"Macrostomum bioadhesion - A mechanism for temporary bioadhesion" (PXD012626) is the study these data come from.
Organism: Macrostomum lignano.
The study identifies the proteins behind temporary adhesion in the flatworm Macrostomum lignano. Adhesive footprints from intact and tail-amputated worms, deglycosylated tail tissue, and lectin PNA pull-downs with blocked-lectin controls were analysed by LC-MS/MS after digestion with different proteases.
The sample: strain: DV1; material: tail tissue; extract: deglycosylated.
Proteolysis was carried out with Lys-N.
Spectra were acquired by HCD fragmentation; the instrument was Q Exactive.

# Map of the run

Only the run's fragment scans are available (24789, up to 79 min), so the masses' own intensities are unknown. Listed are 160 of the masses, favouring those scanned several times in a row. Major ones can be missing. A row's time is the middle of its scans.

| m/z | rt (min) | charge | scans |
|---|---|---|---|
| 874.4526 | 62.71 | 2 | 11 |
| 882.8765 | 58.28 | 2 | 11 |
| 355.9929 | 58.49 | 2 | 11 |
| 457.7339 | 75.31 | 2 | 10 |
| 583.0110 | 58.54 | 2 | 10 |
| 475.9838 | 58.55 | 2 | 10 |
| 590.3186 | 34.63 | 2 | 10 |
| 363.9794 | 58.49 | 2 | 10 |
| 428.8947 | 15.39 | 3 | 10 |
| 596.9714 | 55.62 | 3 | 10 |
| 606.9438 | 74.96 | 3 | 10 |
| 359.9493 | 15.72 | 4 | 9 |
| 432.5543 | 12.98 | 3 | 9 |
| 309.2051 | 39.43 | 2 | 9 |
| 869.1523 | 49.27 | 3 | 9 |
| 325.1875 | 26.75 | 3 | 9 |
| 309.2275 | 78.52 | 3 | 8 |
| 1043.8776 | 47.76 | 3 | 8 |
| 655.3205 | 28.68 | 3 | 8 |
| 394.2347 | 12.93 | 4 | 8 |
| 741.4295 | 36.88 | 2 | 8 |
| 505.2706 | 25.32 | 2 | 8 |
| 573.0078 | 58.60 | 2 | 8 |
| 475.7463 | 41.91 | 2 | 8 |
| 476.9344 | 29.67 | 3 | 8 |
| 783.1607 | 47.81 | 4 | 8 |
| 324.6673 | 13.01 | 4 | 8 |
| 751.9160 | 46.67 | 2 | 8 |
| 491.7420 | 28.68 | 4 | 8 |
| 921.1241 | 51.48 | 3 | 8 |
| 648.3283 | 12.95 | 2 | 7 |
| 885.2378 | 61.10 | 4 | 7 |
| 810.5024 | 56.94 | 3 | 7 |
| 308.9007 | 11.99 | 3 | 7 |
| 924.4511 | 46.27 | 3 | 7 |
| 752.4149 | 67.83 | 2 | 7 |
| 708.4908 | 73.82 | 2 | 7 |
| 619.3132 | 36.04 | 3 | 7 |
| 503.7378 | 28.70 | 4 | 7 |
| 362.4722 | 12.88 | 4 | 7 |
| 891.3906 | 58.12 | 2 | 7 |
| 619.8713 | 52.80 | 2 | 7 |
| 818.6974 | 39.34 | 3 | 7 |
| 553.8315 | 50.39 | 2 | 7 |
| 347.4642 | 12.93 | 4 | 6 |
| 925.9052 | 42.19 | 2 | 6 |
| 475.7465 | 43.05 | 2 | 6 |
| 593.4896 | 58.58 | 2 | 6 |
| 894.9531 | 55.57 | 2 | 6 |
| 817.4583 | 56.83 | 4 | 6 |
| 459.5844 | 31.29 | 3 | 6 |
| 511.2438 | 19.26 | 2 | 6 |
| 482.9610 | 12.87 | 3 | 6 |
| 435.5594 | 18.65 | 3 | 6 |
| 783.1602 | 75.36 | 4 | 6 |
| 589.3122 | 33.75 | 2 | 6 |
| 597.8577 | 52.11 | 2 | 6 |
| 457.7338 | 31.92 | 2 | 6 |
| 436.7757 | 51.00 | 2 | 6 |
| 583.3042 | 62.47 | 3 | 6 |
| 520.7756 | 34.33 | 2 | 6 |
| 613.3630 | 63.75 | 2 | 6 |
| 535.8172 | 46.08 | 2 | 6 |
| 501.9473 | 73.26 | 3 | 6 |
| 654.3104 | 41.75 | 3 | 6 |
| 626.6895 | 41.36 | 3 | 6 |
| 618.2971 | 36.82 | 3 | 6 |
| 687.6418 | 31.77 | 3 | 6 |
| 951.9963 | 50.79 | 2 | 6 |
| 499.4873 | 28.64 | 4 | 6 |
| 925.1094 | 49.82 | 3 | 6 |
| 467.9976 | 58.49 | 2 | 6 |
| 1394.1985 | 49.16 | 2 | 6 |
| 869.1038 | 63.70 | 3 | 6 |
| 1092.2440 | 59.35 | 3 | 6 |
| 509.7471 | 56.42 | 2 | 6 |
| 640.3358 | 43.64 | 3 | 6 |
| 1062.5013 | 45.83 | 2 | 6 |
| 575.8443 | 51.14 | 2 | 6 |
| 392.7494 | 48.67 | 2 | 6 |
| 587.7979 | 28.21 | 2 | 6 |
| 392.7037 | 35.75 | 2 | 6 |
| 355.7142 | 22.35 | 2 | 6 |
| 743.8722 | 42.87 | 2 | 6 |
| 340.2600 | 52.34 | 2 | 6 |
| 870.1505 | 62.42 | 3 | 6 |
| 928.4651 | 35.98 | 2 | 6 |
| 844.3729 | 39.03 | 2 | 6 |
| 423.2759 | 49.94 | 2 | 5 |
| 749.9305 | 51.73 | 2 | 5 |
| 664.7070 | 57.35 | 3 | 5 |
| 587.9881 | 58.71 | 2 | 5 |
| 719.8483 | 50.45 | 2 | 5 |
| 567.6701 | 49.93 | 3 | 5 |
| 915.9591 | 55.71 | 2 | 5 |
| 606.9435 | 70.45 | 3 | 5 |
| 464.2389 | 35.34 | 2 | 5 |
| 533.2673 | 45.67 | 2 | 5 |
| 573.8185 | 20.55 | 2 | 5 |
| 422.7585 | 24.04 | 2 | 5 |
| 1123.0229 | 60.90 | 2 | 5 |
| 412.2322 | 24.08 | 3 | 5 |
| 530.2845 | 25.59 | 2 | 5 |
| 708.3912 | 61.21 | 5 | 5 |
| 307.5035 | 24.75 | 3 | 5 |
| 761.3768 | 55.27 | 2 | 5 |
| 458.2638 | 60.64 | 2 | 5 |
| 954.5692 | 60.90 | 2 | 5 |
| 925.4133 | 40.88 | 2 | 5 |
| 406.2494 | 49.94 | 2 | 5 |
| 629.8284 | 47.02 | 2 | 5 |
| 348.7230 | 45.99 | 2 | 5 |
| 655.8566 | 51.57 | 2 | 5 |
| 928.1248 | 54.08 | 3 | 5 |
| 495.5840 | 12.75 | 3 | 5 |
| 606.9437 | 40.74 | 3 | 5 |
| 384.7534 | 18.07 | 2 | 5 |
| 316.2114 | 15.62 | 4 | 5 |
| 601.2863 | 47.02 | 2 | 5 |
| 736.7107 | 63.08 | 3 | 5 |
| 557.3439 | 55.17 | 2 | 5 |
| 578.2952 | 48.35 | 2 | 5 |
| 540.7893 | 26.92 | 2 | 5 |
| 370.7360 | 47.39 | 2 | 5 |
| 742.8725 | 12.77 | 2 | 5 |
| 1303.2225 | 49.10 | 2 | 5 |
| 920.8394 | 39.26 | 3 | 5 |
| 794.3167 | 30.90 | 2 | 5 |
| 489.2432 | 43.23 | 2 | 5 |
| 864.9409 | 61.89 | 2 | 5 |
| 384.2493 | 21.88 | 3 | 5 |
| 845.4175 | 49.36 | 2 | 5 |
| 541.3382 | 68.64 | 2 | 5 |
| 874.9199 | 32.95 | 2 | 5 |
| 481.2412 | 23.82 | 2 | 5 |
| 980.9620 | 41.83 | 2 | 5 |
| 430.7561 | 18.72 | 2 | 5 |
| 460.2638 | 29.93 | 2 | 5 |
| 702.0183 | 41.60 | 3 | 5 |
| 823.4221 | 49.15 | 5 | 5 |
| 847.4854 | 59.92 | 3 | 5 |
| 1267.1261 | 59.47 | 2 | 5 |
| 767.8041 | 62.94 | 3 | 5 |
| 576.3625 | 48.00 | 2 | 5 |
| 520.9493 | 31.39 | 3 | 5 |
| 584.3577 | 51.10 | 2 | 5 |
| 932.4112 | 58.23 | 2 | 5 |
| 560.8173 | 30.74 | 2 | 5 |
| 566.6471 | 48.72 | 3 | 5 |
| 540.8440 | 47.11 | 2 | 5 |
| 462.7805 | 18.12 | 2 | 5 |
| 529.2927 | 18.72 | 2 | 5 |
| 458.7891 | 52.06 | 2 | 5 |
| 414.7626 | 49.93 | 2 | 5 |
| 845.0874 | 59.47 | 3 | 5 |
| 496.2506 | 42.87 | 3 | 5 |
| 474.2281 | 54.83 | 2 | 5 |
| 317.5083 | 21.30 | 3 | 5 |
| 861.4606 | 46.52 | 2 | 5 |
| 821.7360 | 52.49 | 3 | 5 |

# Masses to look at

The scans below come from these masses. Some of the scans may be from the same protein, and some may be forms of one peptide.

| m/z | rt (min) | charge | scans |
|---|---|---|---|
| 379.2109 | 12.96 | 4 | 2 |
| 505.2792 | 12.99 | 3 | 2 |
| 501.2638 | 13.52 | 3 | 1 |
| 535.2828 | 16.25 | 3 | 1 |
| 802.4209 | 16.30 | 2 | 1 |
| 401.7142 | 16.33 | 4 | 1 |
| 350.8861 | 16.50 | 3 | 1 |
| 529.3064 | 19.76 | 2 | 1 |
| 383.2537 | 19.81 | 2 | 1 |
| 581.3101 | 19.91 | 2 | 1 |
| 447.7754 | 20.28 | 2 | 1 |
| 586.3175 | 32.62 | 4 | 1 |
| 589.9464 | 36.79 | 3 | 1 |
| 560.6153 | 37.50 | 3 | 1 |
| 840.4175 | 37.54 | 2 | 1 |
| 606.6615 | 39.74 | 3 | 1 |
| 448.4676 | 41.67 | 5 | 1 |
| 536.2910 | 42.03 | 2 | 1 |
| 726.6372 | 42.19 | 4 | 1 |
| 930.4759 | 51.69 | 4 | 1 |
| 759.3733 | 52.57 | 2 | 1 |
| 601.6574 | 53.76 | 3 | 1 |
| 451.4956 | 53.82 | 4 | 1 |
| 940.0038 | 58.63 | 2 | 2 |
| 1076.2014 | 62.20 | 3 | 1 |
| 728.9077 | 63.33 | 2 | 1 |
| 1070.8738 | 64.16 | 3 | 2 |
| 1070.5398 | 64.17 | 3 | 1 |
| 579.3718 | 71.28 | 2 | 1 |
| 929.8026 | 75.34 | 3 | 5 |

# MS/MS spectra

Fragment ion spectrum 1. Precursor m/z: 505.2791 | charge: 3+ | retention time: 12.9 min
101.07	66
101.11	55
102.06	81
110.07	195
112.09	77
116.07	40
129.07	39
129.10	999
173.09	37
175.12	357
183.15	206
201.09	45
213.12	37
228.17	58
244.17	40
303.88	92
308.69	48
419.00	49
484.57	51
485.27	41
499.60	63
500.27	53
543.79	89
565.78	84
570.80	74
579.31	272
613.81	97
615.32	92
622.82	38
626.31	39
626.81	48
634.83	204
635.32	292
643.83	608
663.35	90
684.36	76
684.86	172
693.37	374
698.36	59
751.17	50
Call: KVEAAQAAEERRR (99%)
Labelled peaks:
  101.07 Q immonium
  101.11 a1
  102.06 E immonium
  112.09 R-NH3 immonium
  173.09 internal-EA-CO
  175.12 y1
  201.09 internal-EA
  228.17 b2
  244.17 y3^2+
  308.69 y4^2+
  499.60 parent-NH3^3+
  543.79 y9^2+
  570.80 y10-NH3^2+
  579.31 y10^2+
  634.83 y11-H2O^2+
  635.32 y11-NH3^2+
  643.83 y11^2+
  684.36 y12-H2O^2+
  684.86 y12-NH3^2+
  693.37 y12^2+

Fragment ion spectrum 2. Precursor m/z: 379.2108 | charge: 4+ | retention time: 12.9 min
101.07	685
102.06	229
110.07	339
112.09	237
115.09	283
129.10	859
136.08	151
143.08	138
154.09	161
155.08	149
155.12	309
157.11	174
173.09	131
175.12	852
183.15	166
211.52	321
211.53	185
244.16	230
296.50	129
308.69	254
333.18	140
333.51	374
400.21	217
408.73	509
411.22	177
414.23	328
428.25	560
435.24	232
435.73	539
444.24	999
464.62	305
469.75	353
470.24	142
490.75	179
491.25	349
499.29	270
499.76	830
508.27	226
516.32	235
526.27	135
Same neutral mass as scan 1, at another charge and at about the same time. Shared peaks include scan 1's y1, y3^2+ and y4^2+.
Call: KVEAAQAAEERRR (99%)
Labelled peaks:
  101.07 Q immonium
  102.06 E immonium
  112.09 R-NH3 immonium
  115.09 internal-AA-CO
  143.08 internal-AA
  157.11 y1-H2O
  175.12 y1
  244.16 y3^2+
  296.50 y7^3+
  308.69 y4^2+
  400.21 y6-NH3^2+
  408.73 y6^2+
  411.22 b4-NH3
  428.25 b4
  435.24 y7-H2O^2+
  435.73 y7-NH3^2+
  444.24 y7^2+
  499.29 b5
  499.76 y8-NH3^2+
  508.27 y8^2+

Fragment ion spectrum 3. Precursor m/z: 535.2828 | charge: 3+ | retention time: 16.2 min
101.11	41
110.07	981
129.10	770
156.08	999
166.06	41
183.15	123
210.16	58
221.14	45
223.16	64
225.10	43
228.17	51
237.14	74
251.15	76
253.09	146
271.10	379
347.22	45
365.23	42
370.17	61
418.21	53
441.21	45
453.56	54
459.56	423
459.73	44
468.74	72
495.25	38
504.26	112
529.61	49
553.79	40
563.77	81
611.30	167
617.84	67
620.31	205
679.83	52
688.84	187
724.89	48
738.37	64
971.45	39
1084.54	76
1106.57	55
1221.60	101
Call: KVHLDRANQTAVDH (99%)
Labelled peaks:
  101.11 a1
  110.07 H immonium
  156.08 y1
  210.16 b2-H2O
  223.16 internal-HL-CO
  228.17 b2
  237.14 internal-VH
  251.15 internal-HL
  253.09 y2-H2O
  271.10 y2
  347.22 b3-H2O
  365.23 b3
  370.17 y3
  441.21 y4
  459.56 y12^3+
  529.61 parent-NH3^3+
  563.77 y10^2+
  611.30 y11-H2O^2+
  617.84 b11^2+
  620.31 y11^2+
  679.83 y12-H2O^2+
  688.84 y12^2+
  724.89 b13^2+
  738.37 y13^2+
  1221.60 y11-H2O

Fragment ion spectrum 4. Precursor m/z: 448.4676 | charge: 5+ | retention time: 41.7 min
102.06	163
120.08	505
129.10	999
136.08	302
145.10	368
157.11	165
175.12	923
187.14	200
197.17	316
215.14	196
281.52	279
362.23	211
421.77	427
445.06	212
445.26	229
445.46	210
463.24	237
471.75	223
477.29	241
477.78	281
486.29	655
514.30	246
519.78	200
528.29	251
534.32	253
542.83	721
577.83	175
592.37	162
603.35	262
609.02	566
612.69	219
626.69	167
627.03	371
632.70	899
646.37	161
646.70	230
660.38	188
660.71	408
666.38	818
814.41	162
Call: KLTANERELVLEIERLRR (99%)
Labelled peaks:
  102.06 E immonium
  157.11 y1-H2O
  175.12 y1
  187.14 internal-LT-CO
  215.14 internal-LT
  281.52 y6^3+
  362.23 y8^3+
  421.77 y6^2+
  445.06 parent-NH3^5+
  445.26 parent-NH3^5+ iso1
  445.46 parent-NH3^5+ iso2
  463.24 b8-NH3^2+
  471.75 b8^2+
  477.29 y7-H2O^2+
  477.78 y7-NH3^2+
  486.29 y7^2+
  519.78 b9-NH3^2+
  528.29 b9^2+
  534.32 y8-NH3^2+
  542.83 y8^2+
  577.83 b10^2+
  592.37 y9^2+
  609.02 y14^3+
  632.70 y15^3+
  666.38 y16^3+

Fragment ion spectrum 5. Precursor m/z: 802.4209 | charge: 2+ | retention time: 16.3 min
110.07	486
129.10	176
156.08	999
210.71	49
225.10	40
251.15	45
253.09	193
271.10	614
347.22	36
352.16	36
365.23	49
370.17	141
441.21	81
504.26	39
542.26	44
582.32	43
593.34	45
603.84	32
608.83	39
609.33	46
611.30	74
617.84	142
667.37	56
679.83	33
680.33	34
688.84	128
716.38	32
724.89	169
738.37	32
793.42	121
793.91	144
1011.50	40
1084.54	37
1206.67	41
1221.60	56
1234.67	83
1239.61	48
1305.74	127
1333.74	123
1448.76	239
Same neutral mass as scan 3, at another charge and at about the same time. The peaks in common include scan 3's b11^2+, b13^2+, y1, y2, y3, y4, y12^2+ and y13^2+.
Call: KVHLDRANQTAVDH (99%)
Labelled peaks:
  110.07 H immonium
  156.08 y1
  251.15 internal-HL
  253.09 y2-H2O
  271.10 y2
  347.22 b3-H2O
  352.16 y3-H2O
  365.23 b3
  370.17 y3
  441.21 y4
  542.26 y5
  582.32 b10^2+
  593.34 b5
  608.83 b11-H2O^2+
  609.33 b11-NH3^2+
  611.30 y11-H2O^2+
  617.84 b11^2+
  667.37 b12^2+
  679.83 y12-H2O^2+
  680.33 y12-NH3^2+
  688.84 y12^2+
  716.38 b13-NH3^2+
  724.89 b13^2+
  738.37 y13^2+
  793.42 parent-H2O^2+
  793.91 parent-NH3^2+
  1011.50 y9
  1206.67 a11
  1221.60 y11-H2O
  1234.67 b11
  1239.61 y11
  1305.74 a12
  1333.74 b12
  1448.76 b13

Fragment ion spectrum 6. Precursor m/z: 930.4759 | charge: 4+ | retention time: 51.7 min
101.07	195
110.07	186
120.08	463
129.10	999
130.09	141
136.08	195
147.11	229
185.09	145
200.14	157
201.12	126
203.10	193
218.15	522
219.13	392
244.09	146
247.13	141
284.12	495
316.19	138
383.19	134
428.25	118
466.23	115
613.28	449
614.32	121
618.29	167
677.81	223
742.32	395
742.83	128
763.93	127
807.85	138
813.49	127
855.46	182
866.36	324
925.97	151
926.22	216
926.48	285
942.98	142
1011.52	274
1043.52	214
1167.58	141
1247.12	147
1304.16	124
Call: KALDADQLAGQLDDLQHENDLLREQLLAEQDAK as its M+2 isotope (85%)
Labelled peaks:
  101.07 Q immonium
  110.07 H immonium
  129.10 y1-H2O
  130.09 y1-NH3
  147.11 y1
  200.14 b2
  201.12 y2-NH3
  218.15 y2
  428.25 b4
  763.93 y13^2+
  855.46 b8
  942.98 y16^2+
  1011.52 y17^2+
  1247.12 y21^2+

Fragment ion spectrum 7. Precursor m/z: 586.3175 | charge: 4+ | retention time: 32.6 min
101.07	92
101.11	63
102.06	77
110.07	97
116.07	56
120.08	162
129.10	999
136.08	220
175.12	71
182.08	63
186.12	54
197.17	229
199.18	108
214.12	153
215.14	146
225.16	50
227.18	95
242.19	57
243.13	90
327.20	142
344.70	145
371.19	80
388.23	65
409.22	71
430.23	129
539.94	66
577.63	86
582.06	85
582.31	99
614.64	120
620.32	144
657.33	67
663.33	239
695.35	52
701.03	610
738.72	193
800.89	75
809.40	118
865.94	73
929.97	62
Call: KILEQLAEESRVEEANTRAR (99%)
Labelled peaks:
  101.07 Q immonium
  101.11 a1
  102.06 E immonium
  175.12 y1
  199.18 internal-IL-CO
  215.14 internal-LE-CO
  225.16 b2-NH3
  227.18 internal-IL
  242.19 b2
  243.13 internal-LE
  344.70 y6^2+
  371.19 internal-LEQ
  409.22 y7^2+
  430.23 y11^3+
  539.94 y14^3+
  577.63 y15^3+
  582.06 parent-NH3^4+
  582.31 parent-NH3^4+ iso1
  620.32 y16^3+
  663.33 y17^3+
  701.03 y18^3+
  738.72 y19^3+
  800.89 y14-NH3^2+
  809.40 y14^2+
  865.94 y15^2+
  929.97 y16^2+

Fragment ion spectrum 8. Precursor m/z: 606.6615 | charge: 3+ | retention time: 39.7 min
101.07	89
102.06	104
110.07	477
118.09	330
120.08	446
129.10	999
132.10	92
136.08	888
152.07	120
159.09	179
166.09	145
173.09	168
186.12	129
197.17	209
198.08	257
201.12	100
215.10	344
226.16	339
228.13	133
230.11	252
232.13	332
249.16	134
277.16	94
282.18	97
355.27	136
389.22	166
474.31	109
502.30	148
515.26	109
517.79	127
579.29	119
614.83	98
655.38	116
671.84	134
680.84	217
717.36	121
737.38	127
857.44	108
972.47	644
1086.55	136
Call: KIINADSDDPKYIINV (99%)
Labelled peaks:
  118.09 y1
  136.08 Y immonium
  215.10 y2-NH3
  226.16 b4-H2O^2+
  228.13 internal-IN
  232.13 y2
  249.16 internal-YI-CO
  277.16 internal-YI
  355.27 b3
  389.22 internal-PKY
  502.30 internal-PKYI
  655.38 b6
  671.84 b12-H2O^2+
  680.84 b12^2+
  737.38 b13^2+
  857.44 b8
  972.47 b9

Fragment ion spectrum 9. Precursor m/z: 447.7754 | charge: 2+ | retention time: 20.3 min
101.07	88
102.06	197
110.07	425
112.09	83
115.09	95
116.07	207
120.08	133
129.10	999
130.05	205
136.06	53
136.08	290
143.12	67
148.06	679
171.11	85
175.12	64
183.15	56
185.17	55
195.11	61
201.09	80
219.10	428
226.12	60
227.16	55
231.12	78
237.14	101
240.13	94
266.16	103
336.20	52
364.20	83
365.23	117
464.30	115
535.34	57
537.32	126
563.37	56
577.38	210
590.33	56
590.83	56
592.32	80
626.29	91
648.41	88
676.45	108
Call: KHVVIVAE (99%)
Labelled peaks:
  102.06 E immonium
  110.07 H immonium
  130.05 y1-H2O
  143.12 internal-VA-CO
  148.06 y1
  171.11 internal-VA
  201.09 y2-H2O
  219.10 y2
  237.14 internal-HV
  266.16 b2
  336.20 internal-HVV
  365.23 b3
  464.30 b4
  577.38 b5
  676.45 b6

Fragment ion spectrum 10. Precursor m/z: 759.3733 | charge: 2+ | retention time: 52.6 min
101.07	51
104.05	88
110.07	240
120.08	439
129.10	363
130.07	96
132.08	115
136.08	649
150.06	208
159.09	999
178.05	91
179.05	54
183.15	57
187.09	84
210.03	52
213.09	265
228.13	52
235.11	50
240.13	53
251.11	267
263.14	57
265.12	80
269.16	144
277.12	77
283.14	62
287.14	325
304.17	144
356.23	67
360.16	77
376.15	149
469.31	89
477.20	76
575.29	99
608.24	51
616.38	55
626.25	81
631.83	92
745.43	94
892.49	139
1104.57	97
Call: KQVIFEFPDYTM (99%)
Labelled peaks:
  101.07 Q immonium
  104.05 M immonium
  120.08 F immonium
  136.08 Y immonium
  150.06 y1
  240.13 b2-NH3
  251.11 y2
  356.23 b3
  360.16 internal-FPD
  376.15 internal-PDY
  469.31 b4
  477.20 internal-PDYT
  608.24 y5-H2O
  616.38 b5
  626.25 y5
  745.43 b6
  892.49 b7
  1104.57 b9

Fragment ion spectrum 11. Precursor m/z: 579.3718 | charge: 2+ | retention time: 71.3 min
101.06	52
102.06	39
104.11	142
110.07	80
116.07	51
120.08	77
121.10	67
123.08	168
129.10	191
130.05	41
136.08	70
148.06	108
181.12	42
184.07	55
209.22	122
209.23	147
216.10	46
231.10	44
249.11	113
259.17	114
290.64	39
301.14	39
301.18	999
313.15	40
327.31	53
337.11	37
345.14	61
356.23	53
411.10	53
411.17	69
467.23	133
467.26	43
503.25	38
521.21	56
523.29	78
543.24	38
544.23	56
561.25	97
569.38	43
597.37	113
Call: not identified

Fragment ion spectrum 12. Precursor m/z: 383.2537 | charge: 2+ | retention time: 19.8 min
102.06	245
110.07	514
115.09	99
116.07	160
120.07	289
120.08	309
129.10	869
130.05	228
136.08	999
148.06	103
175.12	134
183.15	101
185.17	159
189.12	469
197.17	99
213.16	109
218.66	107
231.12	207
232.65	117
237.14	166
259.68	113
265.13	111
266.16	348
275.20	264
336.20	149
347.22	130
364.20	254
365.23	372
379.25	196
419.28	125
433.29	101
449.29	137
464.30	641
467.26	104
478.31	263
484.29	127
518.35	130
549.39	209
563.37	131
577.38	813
Relative to scan 9, the neutral mass is about 129.04 Da lighter. Recurring here: scan 9's b2, b3, b4 and b5.
Call: KHVVIVA (95%)
Labelled peaks:
  110.07 H immonium
  189.12 y2
  232.65 b4^2+
  266.16 b2
  336.20 internal-HVV
  347.22 b3-H2O
  365.23 b3
  449.29 internal-HVVI
  464.30 b4
  549.39 a5
  577.38 b5

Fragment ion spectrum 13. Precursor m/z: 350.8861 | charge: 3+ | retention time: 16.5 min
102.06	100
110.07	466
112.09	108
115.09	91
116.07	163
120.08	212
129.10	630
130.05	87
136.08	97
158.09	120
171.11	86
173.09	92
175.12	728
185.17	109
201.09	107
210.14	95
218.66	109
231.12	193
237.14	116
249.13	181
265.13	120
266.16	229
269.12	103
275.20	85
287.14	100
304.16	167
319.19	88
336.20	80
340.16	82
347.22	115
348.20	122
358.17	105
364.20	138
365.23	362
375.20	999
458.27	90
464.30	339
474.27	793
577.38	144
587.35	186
Compared with scan 9, the neutral mass is about 156.10 Da heavier. Shared peaks include that scan's b2, b3, b4 and b5. Shifted by that mass: scan 9's y1 to 304.16 (y2 here), y2 to 375.20 (y3 here).
Call: KHVVIVAER (99%)
Labelled peaks:
  102.06 E immonium
  110.07 H immonium
  112.09 R-NH3 immonium
  158.09 y1-NH3
  171.11 internal-VA
  173.09 internal-AE-CO
  175.12 y1
  201.09 internal-AE
  237.14 internal-HV
  249.13 b2-NH3
  266.16 b2
  287.14 y2-NH3
  304.16 y2
  336.20 internal-HVV
  347.22 b3-H2O
  348.20 b3-NH3
  358.17 y3-NH3
  365.23 b3
  375.20 y3
  464.30 b4
  474.27 y4
  577.38 b5
  587.35 y5

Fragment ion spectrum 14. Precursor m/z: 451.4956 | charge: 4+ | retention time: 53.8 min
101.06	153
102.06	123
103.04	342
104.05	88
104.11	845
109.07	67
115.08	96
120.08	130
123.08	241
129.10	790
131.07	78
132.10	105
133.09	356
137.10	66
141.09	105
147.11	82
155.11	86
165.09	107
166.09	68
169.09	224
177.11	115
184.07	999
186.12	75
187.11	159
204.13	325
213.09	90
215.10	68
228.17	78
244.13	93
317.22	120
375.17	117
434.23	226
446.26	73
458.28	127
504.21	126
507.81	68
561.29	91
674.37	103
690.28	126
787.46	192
Call: KDMEADVVKLLDEIGK (99%)
Labelled peaks:
  102.06 E immonium
  104.05 M immonium
  129.10 y1-H2O
  147.11 y1
  186.12 y2-H2O
  187.11 y2-NH3
  204.13 y2
  244.13 b2
  317.22 y3
  375.17 b3
  446.26 y4
  458.28 y8^2+
  504.21 b4
  507.81 y9^2+
  561.29 y5
  674.37 y6
  690.28 b6
  787.46 y7

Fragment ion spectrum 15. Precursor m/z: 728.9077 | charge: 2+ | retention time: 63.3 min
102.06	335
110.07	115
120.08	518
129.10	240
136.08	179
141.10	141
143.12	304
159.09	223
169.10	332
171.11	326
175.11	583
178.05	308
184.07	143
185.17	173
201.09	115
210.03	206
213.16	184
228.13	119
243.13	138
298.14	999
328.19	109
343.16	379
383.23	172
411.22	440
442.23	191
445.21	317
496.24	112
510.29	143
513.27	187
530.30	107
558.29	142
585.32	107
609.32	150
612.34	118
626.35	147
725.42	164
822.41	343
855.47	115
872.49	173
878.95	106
Call: AVLNDLVFPAEIVG (90%)
Labelled peaks:
  102.06 E immonium
  120.08 F immonium
  143.12 a2
  171.11 b2
  175.11 y2
  298.14 internal-PAE
  328.19 internal-DLV
  343.16 internal-LND
  411.22 internal-PAEI
  442.23 internal-VLND
  445.21 internal-FPAE
  496.24 b5-NH3
  510.29 internal-PAEIV
  513.27 b5
  585.32 y6
  609.32 b6-NH3
  626.35 b6
  725.42 b7
  855.47 b8-NH3
  872.49 b8

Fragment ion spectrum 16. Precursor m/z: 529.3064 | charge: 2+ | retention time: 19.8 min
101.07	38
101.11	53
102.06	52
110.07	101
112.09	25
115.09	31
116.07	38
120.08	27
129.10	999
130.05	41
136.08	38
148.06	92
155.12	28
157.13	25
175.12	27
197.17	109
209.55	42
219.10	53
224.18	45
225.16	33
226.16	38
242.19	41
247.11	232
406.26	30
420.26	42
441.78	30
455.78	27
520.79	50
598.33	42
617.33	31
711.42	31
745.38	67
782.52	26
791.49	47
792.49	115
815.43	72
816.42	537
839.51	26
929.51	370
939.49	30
Call: KLAQRLEAE (99%)
Labelled peaks:
  101.07 Q immonium
  101.11 a1
  102.06 E immonium
  112.09 R-NH3 immonium
  130.05 y1-H2O
  148.06 y1
  219.10 y2
  224.18 b2-H2O
  225.16 b2-NH3
  242.19 b2
  420.26 b7^2+
  455.78 b8^2+
  520.79 parent-NH3^2+
  617.33 y5
  745.38 y6
  816.42 y7
  839.51 b7
  929.51 y8

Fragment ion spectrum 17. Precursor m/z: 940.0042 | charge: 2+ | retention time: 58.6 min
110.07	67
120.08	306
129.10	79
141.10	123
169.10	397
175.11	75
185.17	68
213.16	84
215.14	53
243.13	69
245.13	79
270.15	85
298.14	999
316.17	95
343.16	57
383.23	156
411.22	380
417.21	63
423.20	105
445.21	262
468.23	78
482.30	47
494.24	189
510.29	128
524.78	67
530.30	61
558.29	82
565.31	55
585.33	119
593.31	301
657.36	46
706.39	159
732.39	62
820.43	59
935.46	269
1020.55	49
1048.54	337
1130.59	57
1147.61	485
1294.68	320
Against scan 15, the neutral mass is about 422.19 Da heavier. The peaks in common include that scan's y2 and y6. Moved by the same mass: scan 15's b2 to 593.31 (b6 here), b5 to 935.46 (b9 here), b6 to 1048.54 (b10 here), b7 to 1147.61 (b11 here), b8 to 1294.68 (b12 here).
Call: AVHDAVLNDLVFPAEIVG (99%)
Labelled peaks:
  110.07 H immonium
  120.08 F immonium
  141.10 internal-PA-CO
  169.10 internal-PA
  175.11 y2
  185.17 internal-VL-CO
  213.16 internal-VL
  215.14 internal-EI-CO
  243.13 internal-EI
  245.13 internal-FP
  298.14 internal-PAE
  316.17 internal-FPA
  343.16 internal-LND
  411.22 internal-PAEI
  423.20 b4
  445.21 internal-FPAE
  468.23 b9^2+
  494.24 b5
  510.29 internal-PAEIV
  524.78 b10^2+
  565.31 b11-H2O^2+
  585.33 y6
  593.31 b6
  706.39 b7
  732.39 y7
  820.43 b8
  935.46 b9
  1020.55 a10
  1048.54 b10
  1130.59 b11-NH3
  1147.61 b11
  1294.68 b12

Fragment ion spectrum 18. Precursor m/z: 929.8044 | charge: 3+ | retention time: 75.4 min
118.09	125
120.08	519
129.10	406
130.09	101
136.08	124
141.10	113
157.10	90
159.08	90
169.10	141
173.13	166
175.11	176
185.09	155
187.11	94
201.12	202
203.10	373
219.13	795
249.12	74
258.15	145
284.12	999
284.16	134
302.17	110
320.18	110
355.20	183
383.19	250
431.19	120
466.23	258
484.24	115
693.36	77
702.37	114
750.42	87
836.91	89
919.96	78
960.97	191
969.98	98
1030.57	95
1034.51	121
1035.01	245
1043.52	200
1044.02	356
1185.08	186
Call: none found

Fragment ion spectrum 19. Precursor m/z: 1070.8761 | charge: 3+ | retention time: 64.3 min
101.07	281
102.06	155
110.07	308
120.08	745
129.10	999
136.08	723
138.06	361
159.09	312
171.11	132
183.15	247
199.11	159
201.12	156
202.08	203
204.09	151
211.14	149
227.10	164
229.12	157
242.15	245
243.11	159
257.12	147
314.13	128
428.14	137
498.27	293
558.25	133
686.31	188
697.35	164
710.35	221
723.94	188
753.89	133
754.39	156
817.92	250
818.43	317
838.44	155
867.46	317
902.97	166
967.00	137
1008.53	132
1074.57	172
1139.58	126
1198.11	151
Call: KGPGSAPDKPTDLELQVAQTLMDLQQNSDL as its M+1 isotope (90%)
Labelled peaks:
  101.07 Q immonium
  102.06 E immonium
  229.12 y2-H2O
  314.13 internal-PTD
  498.27 b6
  558.25 y5-H2O
  686.31 y6-H2O
  697.35 b14^2+
  710.35 b8
  753.89 b15^2+
  754.39 b15^2+ iso1
  817.92 b16^2+
  818.43 b16^2+ iso1
  838.44 b9
  867.46 b17^2+
  902.97 b18^2+
  967.00 b19^2+
  1008.53 b20-H2O^2+
  1139.58 b22^2+

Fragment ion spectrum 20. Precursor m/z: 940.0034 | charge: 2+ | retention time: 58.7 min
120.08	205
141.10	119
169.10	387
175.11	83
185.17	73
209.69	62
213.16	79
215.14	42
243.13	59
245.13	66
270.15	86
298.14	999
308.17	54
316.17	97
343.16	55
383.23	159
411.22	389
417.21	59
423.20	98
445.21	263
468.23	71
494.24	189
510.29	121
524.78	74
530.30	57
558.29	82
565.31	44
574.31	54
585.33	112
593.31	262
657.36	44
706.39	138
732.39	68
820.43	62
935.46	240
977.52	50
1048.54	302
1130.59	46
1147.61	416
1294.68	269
Same precursor as scan 17 and at about the same time. Recurring here: scan 17's b9^2+, b10, b10^2+, b11, b12, y2, y6 and y7.
Call: AVHDAVLNDLVFPAEIVG (99%)
Labelled peaks:
  120.08 F immonium
  141.10 internal-PA-CO
  169.10 internal-PA
  175.11 y2
  185.17 internal-VL-CO
  213.16 internal-VL
  215.14 internal-EI-CO
  243.13 internal-EI
  245.13 internal-FP
  298.14 internal-PAE
  308.17 b3
  316.17 internal-FPA
  343.16 internal-LND
  411.22 internal-PAEI
  423.20 b4
  445.21 internal-FPAE
  468.23 b9^2+
  494.24 b5
  510.29 internal-PAEIV
  524.78 b10^2+
  565.31 b11-H2O^2+
  574.31 b11^2+
  585.33 y6
  593.31 b6
  706.39 b7
  732.39 y7
  820.43 b8
  935.46 b9
  1048.54 b10
  1130.59 b11-NH3
  1147.61 b11
  1294.68 b12

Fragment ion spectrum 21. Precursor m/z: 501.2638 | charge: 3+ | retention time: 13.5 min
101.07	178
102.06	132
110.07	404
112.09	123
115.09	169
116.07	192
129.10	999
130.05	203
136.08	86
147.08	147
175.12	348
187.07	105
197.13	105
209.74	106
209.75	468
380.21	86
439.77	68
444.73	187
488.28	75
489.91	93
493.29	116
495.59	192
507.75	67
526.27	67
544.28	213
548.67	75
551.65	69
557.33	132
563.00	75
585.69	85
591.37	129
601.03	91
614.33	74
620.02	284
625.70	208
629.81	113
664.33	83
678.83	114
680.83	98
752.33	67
Call: KAEREERDLAER (90%)
Labelled peaks:
  102.06 E immonium
  112.09 R-NH3 immonium
  175.12 y1
  380.21 y6^2+
  444.73 y7^2+
  488.28 y4
  495.59 parent-NH3^3+
  507.75 b8^2+
  614.33 b5
  664.33 b11^2+
  678.83 y11-NH3^2+

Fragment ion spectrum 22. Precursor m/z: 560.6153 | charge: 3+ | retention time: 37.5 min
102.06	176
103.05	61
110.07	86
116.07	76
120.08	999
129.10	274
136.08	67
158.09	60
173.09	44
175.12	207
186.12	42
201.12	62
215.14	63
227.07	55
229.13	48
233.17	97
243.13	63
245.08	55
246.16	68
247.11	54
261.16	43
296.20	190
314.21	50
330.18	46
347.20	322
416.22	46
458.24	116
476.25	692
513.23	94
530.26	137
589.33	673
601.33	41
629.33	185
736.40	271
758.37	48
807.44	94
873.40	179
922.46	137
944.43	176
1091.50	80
Call: KTGENVEDAFLETAR (99%)
Labelled peaks:
  102.06 E immonium
  120.08 F immonium
  158.09 y1-NH3
  173.09 internal-TA
  175.12 y1
  215.14 internal-LE-CO
  227.07 internal-ED-H2O
  229.13 y2-NH3
  233.17 internal-FL-CO
  243.13 internal-LE
  245.08 internal-ED
  246.16 y2
  261.16 internal-FL
  330.18 y3-NH3
  347.20 y3
  416.22 b4
  458.24 y4-H2O
  476.25 y4
  513.23 b5-NH3
  530.26 b5
  589.33 y5
  601.33 a6
  629.33 b6
  736.40 y6
  758.37 b7
  807.44 y7
  873.40 b8
  922.46 y8
  944.43 b9
  1091.50 b10

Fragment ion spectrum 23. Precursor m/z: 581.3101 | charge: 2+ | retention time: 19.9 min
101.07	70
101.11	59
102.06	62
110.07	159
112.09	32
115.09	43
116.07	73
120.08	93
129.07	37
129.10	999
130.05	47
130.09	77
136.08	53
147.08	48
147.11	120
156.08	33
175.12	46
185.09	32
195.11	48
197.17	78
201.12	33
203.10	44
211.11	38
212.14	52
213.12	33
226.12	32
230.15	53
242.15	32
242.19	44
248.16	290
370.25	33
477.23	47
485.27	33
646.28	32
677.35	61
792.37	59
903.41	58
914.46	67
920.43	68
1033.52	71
Call: KLQDSLNDTK (99%)
Labelled peaks:
  101.07 Q immonium
  101.11 a1
  129.10 y1-H2O
  130.09 y1-NH3
  147.11 y1
  230.15 y2-H2O
  242.19 b2
  248.16 y2
  370.25 b3
  477.23 y4
  485.27 b4
  677.35 y6
  792.37 y7
  903.41 y8-NH3
  914.46 b8
  920.43 y8
  1033.52 y9

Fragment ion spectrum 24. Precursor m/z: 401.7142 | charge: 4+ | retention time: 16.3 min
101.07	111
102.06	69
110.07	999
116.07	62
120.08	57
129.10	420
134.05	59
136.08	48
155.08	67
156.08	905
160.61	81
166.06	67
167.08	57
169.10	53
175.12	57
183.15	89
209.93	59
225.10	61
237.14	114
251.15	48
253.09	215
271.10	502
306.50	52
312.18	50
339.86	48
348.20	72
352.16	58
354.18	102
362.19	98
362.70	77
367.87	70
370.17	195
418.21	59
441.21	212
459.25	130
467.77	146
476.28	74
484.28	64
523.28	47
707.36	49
The same neutral mass as scan 5, at another charge and at about the same time. Recurring here: that scan's y1, y2, y3 and y4.
Call: KVHLDRANQTAVDH (90%)
Labelled peaks:
  101.07 Q immonium
  110.07 H immonium
  156.08 y1
  237.14 internal-VH
  251.15 internal-HL
  253.09 y2-H2O
  271.10 y2
  312.18 b8^3+
  348.20 b3-NH3
  352.16 y3-H2O
  370.17 y3
  441.21 y4
  459.25 b8-NH3^2+
  467.77 b8^2+
  523.28 b9-NH3^2+

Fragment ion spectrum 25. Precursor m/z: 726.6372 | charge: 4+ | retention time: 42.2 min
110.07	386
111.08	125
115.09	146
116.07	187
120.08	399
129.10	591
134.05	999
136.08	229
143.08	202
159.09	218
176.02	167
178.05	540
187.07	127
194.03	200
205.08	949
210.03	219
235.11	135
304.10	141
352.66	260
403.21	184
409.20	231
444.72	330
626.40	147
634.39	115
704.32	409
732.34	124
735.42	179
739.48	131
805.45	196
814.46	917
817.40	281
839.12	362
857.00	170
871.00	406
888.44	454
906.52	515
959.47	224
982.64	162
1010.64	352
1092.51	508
Call: KRVIELTGIKESDTGLAPPAHWDLAAD (90%)
Labelled peaks:
  110.07 H immonium
  115.09 internal-AA-CO
  134.05 y1
  143.08 internal-AA
  159.09 W immonium
  187.07 y2-H2O
  205.08 y2
  403.21 internal-PPAH
  626.40 b5
  634.39 b11^2+
  704.32 internal-PPAHWD
  735.42 b13^2+
  739.48 b6
  805.45 b15-H2O^2+
  814.46 b15^2+
  839.12 b23^3+
  871.00 b16^2+
  906.52 b17^2+
  982.64 a9
  1010.64 b9
  1092.51 y10

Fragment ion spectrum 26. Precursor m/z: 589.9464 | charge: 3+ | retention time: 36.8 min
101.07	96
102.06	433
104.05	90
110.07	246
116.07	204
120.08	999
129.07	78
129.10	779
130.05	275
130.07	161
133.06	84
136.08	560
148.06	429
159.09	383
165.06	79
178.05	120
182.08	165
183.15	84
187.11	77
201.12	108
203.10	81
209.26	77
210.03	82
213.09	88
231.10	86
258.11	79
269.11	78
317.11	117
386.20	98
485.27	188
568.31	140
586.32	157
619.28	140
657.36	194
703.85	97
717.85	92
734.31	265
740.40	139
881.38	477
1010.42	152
Call: KGAEVTATEFDREWE (99%)
Labelled peaks:
  101.07 internal-GA-CO
  102.06 E immonium
  120.08 F immonium
  129.07 internal-GA
  130.05 y1-H2O
  148.06 y1
  159.09 W immonium
  201.12 internal-VT
  203.10 internal-TE-CO
  213.09 internal-TE-H2O
  231.10 internal-TE
  258.11 internal-GAE
  386.20 b4
  485.27 b5
  568.31 b6-H2O
  586.32 b6
  619.28 y4
  657.36 b7
  717.85 b13^2+
  734.31 y5
  740.40 b8-H2O
  881.38 y6
  1010.42 y7

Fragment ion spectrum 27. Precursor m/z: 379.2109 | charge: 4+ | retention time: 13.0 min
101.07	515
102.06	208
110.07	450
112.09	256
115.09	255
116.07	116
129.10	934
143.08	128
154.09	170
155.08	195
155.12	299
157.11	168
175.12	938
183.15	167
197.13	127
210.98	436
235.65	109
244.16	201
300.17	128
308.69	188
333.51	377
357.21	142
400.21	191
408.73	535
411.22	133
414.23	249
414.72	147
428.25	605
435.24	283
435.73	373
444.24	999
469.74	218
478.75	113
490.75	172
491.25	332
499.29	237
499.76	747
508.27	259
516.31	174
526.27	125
Same precursor as scan 2 and at about the same time. Recurring here: that scan's b4, b5, y1, y3^2+, y4^2+, y6^2+, y7^2+ and y8^2+.
Call: KVEAAQAAEERRR (99%)
Labelled peaks:
  101.07 Q immonium
  102.06 E immonium
  112.09 R-NH3 immonium
  115.09 internal-AA-CO
  143.08 internal-AA
  157.11 y1-H2O
  175.12 y1
  235.65 y3-NH3^2+
  244.16 y3^2+
  300.17 y4-NH3^2+
  308.69 y4^2+
  357.21 b3
  400.21 y6-NH3^2+
  408.73 y6^2+
  411.22 b4-NH3
  428.25 b4
  435.24 y7-H2O^2+
  435.73 y7-NH3^2+
  444.24 y7^2+
  499.29 b5
  499.76 y8-NH3^2+
  508.27 y8^2+

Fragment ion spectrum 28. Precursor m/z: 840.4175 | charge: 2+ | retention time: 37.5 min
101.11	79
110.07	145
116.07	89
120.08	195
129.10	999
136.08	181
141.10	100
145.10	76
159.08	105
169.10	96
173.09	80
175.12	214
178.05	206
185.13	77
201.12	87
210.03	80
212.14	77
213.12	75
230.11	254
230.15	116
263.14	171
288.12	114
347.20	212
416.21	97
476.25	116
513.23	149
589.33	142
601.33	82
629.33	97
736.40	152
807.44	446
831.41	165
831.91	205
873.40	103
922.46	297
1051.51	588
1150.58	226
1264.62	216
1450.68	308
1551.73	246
The same neutral mass as scan 22, in a different charge state and at about the same time. The peaks in common include that scan's b8, y1, y3, y4, y5, y6, y7 and y8.
Call: KTGENVEDAFLETAR (99%)
Labelled peaks:
  101.11 a1
  120.08 F immonium
  145.10 internal-TA-CO
  159.08 internal-TG
  173.09 internal-TA
  175.12 y1
  212.14 b2-H2O
  213.12 b2-NH3
  230.15 b2
  288.12 internal-TGE
  347.20 y3
  416.21 b4
  476.25 y4
  513.23 b5-NH3
  589.33 y5
  601.33 a6
  629.33 b6
  736.40 y6
  807.44 y7
  831.41 parent-H2O^2+
  831.91 parent-NH3^2+
  873.40 b8
  922.46 y8
  1051.51 y9
  1150.58 y10
  1264.62 y11
  1450.68 y13
  1551.73 y14

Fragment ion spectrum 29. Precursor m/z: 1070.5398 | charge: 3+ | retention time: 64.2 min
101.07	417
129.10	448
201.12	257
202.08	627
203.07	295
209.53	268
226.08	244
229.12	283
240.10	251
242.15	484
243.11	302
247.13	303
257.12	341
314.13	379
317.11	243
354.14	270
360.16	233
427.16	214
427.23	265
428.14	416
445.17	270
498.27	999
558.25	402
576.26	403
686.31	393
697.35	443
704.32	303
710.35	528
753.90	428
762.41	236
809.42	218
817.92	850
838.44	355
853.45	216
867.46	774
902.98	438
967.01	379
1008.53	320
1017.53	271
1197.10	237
Call: KGPGSAPDKPTDLELQVAQTLMDLQQNSDL (99%)
Labelled peaks:
  101.07 Q immonium
  202.08 internal-NS
  203.07 internal-SD
  229.12 y2-H2O
  242.15 internal-LQ
  243.11 internal-QN
  247.13 y2
  257.12 internal-QQ
  314.13 internal-PTD
  317.11 internal-NSD
  360.16 internal-LMD
  427.23 b5
  445.17 internal-QNSD
  498.27 b6
  558.25 y5-H2O
  576.26 y5
  686.31 y6-H2O
  697.35 b14^2+
  704.32 y6
  710.35 b8
  753.90 b15^2+
  809.42 b16-NH3^2+
  817.92 b16^2+
  838.44 b9
  867.46 b17^2+
  902.98 b18^2+
  967.01 b19^2+
  1008.53 b20-H2O^2+
  1017.53 b20^2+
  1197.10 b23^2+

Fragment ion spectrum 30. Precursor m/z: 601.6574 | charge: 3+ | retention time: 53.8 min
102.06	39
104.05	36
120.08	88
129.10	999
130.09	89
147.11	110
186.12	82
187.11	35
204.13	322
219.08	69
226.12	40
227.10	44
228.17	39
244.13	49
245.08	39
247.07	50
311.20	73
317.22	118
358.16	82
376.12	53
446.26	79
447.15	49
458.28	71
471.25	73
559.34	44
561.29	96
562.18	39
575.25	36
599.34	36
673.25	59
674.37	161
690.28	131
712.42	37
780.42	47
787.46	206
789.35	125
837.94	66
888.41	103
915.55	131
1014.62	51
The same neutral mass as scan 14, at another charge and at about the same time. Recurring here: scan 14's y1, y2, y3, y4, y5, y6, y7 and y8^2+.
Call: KDMEADVVKLLDEIGK (99%)
Labelled peaks:
  102.06 E immonium
  104.05 M immonium
  129.10 y1-H2O
  130.09 y1-NH3
  147.11 y1
  186.12 y2-H2O
  187.11 y2-NH3
  204.13 y2
  219.08 internal-DM-CO
  226.12 b2-H2O
  227.10 b2-NH3
  228.17 internal-VK
  244.13 b2
  245.08 internal-DE
  247.07 internal-DM
  317.22 y3
  358.16 internal-LDE
  376.12 internal-DME
  446.26 y4
  447.15 internal-DMEA
  458.28 y8^2+
  471.25 internal-LLDE
  561.29 y5
  575.25 b5
  673.25 b6-NH3
  674.37 y6
  690.28 b6
  780.42 y14^2+
  787.46 y7
  789.35 b7
  837.94 y15^2+
  888.41 b8
  915.55 y8
  1014.62 y9

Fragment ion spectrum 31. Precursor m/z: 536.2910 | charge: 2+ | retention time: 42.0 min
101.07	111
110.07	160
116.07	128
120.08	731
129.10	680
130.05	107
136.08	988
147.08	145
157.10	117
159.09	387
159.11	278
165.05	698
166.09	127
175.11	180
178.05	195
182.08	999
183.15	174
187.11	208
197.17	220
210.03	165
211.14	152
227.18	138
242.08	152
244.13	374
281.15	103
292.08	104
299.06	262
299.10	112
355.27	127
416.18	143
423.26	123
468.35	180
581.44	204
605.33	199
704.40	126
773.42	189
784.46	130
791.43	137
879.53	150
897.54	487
Call: KLDTFVSVY (99%)
Labelled peaks:
  120.08 F immonium
  136.08 Y immonium
  182.08 y1
  281.15 y2
  605.33 b5
  704.40 b6
  773.42 b7-H2O
  791.43 b7

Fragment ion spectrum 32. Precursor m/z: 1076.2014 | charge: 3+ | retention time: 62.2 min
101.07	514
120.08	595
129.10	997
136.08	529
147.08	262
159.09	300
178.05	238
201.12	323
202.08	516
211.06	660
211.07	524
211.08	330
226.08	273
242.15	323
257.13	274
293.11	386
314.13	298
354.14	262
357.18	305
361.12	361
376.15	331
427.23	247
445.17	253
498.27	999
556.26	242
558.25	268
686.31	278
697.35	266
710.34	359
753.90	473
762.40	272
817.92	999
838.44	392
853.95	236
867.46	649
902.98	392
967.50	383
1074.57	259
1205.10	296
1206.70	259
Compared with scan 29, the neutral mass is about 16.98 Da heavier. The peaks in common include scan 29's b6, b8, b9, b14^2+, b15^2+, b16^2+, b17^2+ and b18^2+.
Call: KGPGSAPDKPTDLELQVAQ[Deamidated]TLM[Oxidation]DLQQNSDL (85%)
Labelled peaks:
  101.07 Q immonium
  314.13 internal-PTD
  357.18 internal-DLQ
  376.15 internal-LM[Oxidation]D
  427.23 b5
  445.17 internal-QNSD
  498.27 b6
  556.26 internal-PTDLE
  558.25 y5-H2O
  686.31 y6-H2O
  697.35 b14^2+
  710.34 b8
  753.90 b15^2+
  817.92 b16^2+
  838.44 b9
  867.46 b17^2+
  902.98 b18^2+
  967.50 b19^2+
  1074.57 b21^2+

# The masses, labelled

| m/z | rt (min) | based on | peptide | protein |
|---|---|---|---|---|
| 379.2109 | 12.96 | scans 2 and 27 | KVEAAQAAEERRR | Cilia- and flagella-associated protein 53 (A0A267DJG8) |
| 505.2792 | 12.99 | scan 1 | KVEAAQAAEERRR | Cilia- and flagella-associated protein 53 (A0A267DJG8) |
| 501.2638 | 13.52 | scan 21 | KAEREERDLAER | Cilia- and flagella-associated protein 53 (A0A267DJG8) |
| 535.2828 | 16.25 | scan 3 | KVHLDRANQTAVDH | 40S ribosomal protein S7 (A0A267H1R3) |
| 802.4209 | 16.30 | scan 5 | KVHLDRANQTAVDH | 40S ribosomal protein S7 (A0A267H1R3) |
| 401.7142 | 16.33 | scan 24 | KVHLDRANQTAVDH | 40S ribosomal protein S7 (A0A267H1R3) |
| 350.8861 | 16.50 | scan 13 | KHVVIVAER | 40S ribosomal protein S7 (A0A267H1R3) |
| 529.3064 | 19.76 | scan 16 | KLAQRLEAE | Centrosomal protein of 162 kDa (A0A1I8I410) |
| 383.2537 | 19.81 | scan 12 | KHVVIVA | 40S ribosomal protein S7 (A0A267H1R3) |
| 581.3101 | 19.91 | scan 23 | KLQDSLNDTK | Centrosomal protein of 162 kDa (A0A1I8I410) |
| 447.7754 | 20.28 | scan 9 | KHVVIVAE | 40S ribosomal protein S7 (A0A267H1R3) |
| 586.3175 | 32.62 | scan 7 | KILEQLAEESRVEEANTRAR | Cilia- and flagella-associated protein 53 (A0A267DJG8) |
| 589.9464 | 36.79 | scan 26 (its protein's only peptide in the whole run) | KGAEVTATEFDREWE | Uncharacterized protein (A0A267EY54) (rests on one peptide) |
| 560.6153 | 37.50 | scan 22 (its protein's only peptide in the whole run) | KTGENVEDAFLETAR | Ras-related protein Rab-14 (A0A267DYW2) (rests on one peptide) |
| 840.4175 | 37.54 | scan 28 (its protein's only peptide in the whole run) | KTGENVEDAFLETAR | Ras-related protein Rab-14 (A0A267DYW2) (rests on one peptide) |
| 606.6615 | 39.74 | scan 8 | KIINADSDDPKYIINV | 26S proteasome regulatory subunit 7 (A0A1I8IKB6) |
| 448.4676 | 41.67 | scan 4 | KLTANERELVLEIERLRR | Centrosomal protein of 162 kDa (A0A1I8I410) |
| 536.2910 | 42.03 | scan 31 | KLDTFVSVY | 40S ribosomal protein S7 (A0A267H1R3) |
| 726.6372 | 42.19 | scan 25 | KRVIELTGIKESDTGLAPPAHWDLAAD | 26S proteasome regulatory subunit 7 (A0A1I8IKB6) |
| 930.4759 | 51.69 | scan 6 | KALDADQLAGQLDDLQHENDLLREQLLAEQDAK as its M+2 isotope | Centrosomal protein of 162 kDa (A0A1I8I410) |
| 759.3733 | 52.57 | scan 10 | KQVIFEFPDYTM | 40S ribosomal protein S7 (A0A267H1R3) |
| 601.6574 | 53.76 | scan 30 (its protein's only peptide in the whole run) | KDMEADVVKLLDEIGK | Glutathione peroxidase (A0A1I8I0I2) (rests on one peptide) |
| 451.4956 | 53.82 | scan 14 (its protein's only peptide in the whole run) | KDMEADVVKLLDEIGK | Glutathione peroxidase (A0A1I8I0I2) (rests on one peptide) |
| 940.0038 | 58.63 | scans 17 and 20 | AVHDAVLNDLVFPAEIVG | 40S ribosomal protein S7 (A0A267H1R3) |
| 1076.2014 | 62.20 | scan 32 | KGPGSAPDKPTDLELQVAQ[Deamidated]TLM[Oxidation]DLQQNSDL | 40S ribosomal protein S7 (A0A267H1R3) |
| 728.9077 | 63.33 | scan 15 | AVLNDLVFPAEIVG | 40S ribosomal protein S7 (A0A267H1R3) |
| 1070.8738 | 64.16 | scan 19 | KGPGSAPDKPTDLELQVAQTLMDLQQNSDL as its M+1 isotope | 40S ribosomal protein S7 (A0A267H1R3) |
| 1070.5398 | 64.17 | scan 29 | KGPGSAPDKPTDLELQVAQTLMDLQQNSDL | 40S ribosomal protein S7 (A0A267H1R3) |
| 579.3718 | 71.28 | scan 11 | unknown | - |
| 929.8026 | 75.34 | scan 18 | unknown | - |

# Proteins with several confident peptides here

- Scans 1, 2, 7, 21 and 27: 3 peptides of Cilia- and flagella-associated protein 53 (BOX15_Mlig024162g3, A0A267DJG8). These scans cover residues 234-245, 289-301 and 334-353 of its 537 residues.
- Scans 3, 5, 9, 10, 12, 13, 15, 17, 19, 20, 24, 29, 31 and 32: 9 peptides of 40S ribosomal protein S7 (BOX15_Mlig026494g2, A0A267H1R3). These scans cover residues 27-56, 110-118, 144-161, 175-197 and 203-214 of its 214 residues.
- Scans 4, 6, 16 and 23: 4 peptides of Centrosomal protein of 162 kDa (A0A1I8I410). These scans cover residues 73-81, 123-132, 165-182 and 824-856 of its 998 residues.
- Scans 8 and 25: 2 peptides of 26S proteasome regulatory subunit 7 (A0A1I8IKB6). These scans cover residues 58-84 and 101-116 of its 531 residues.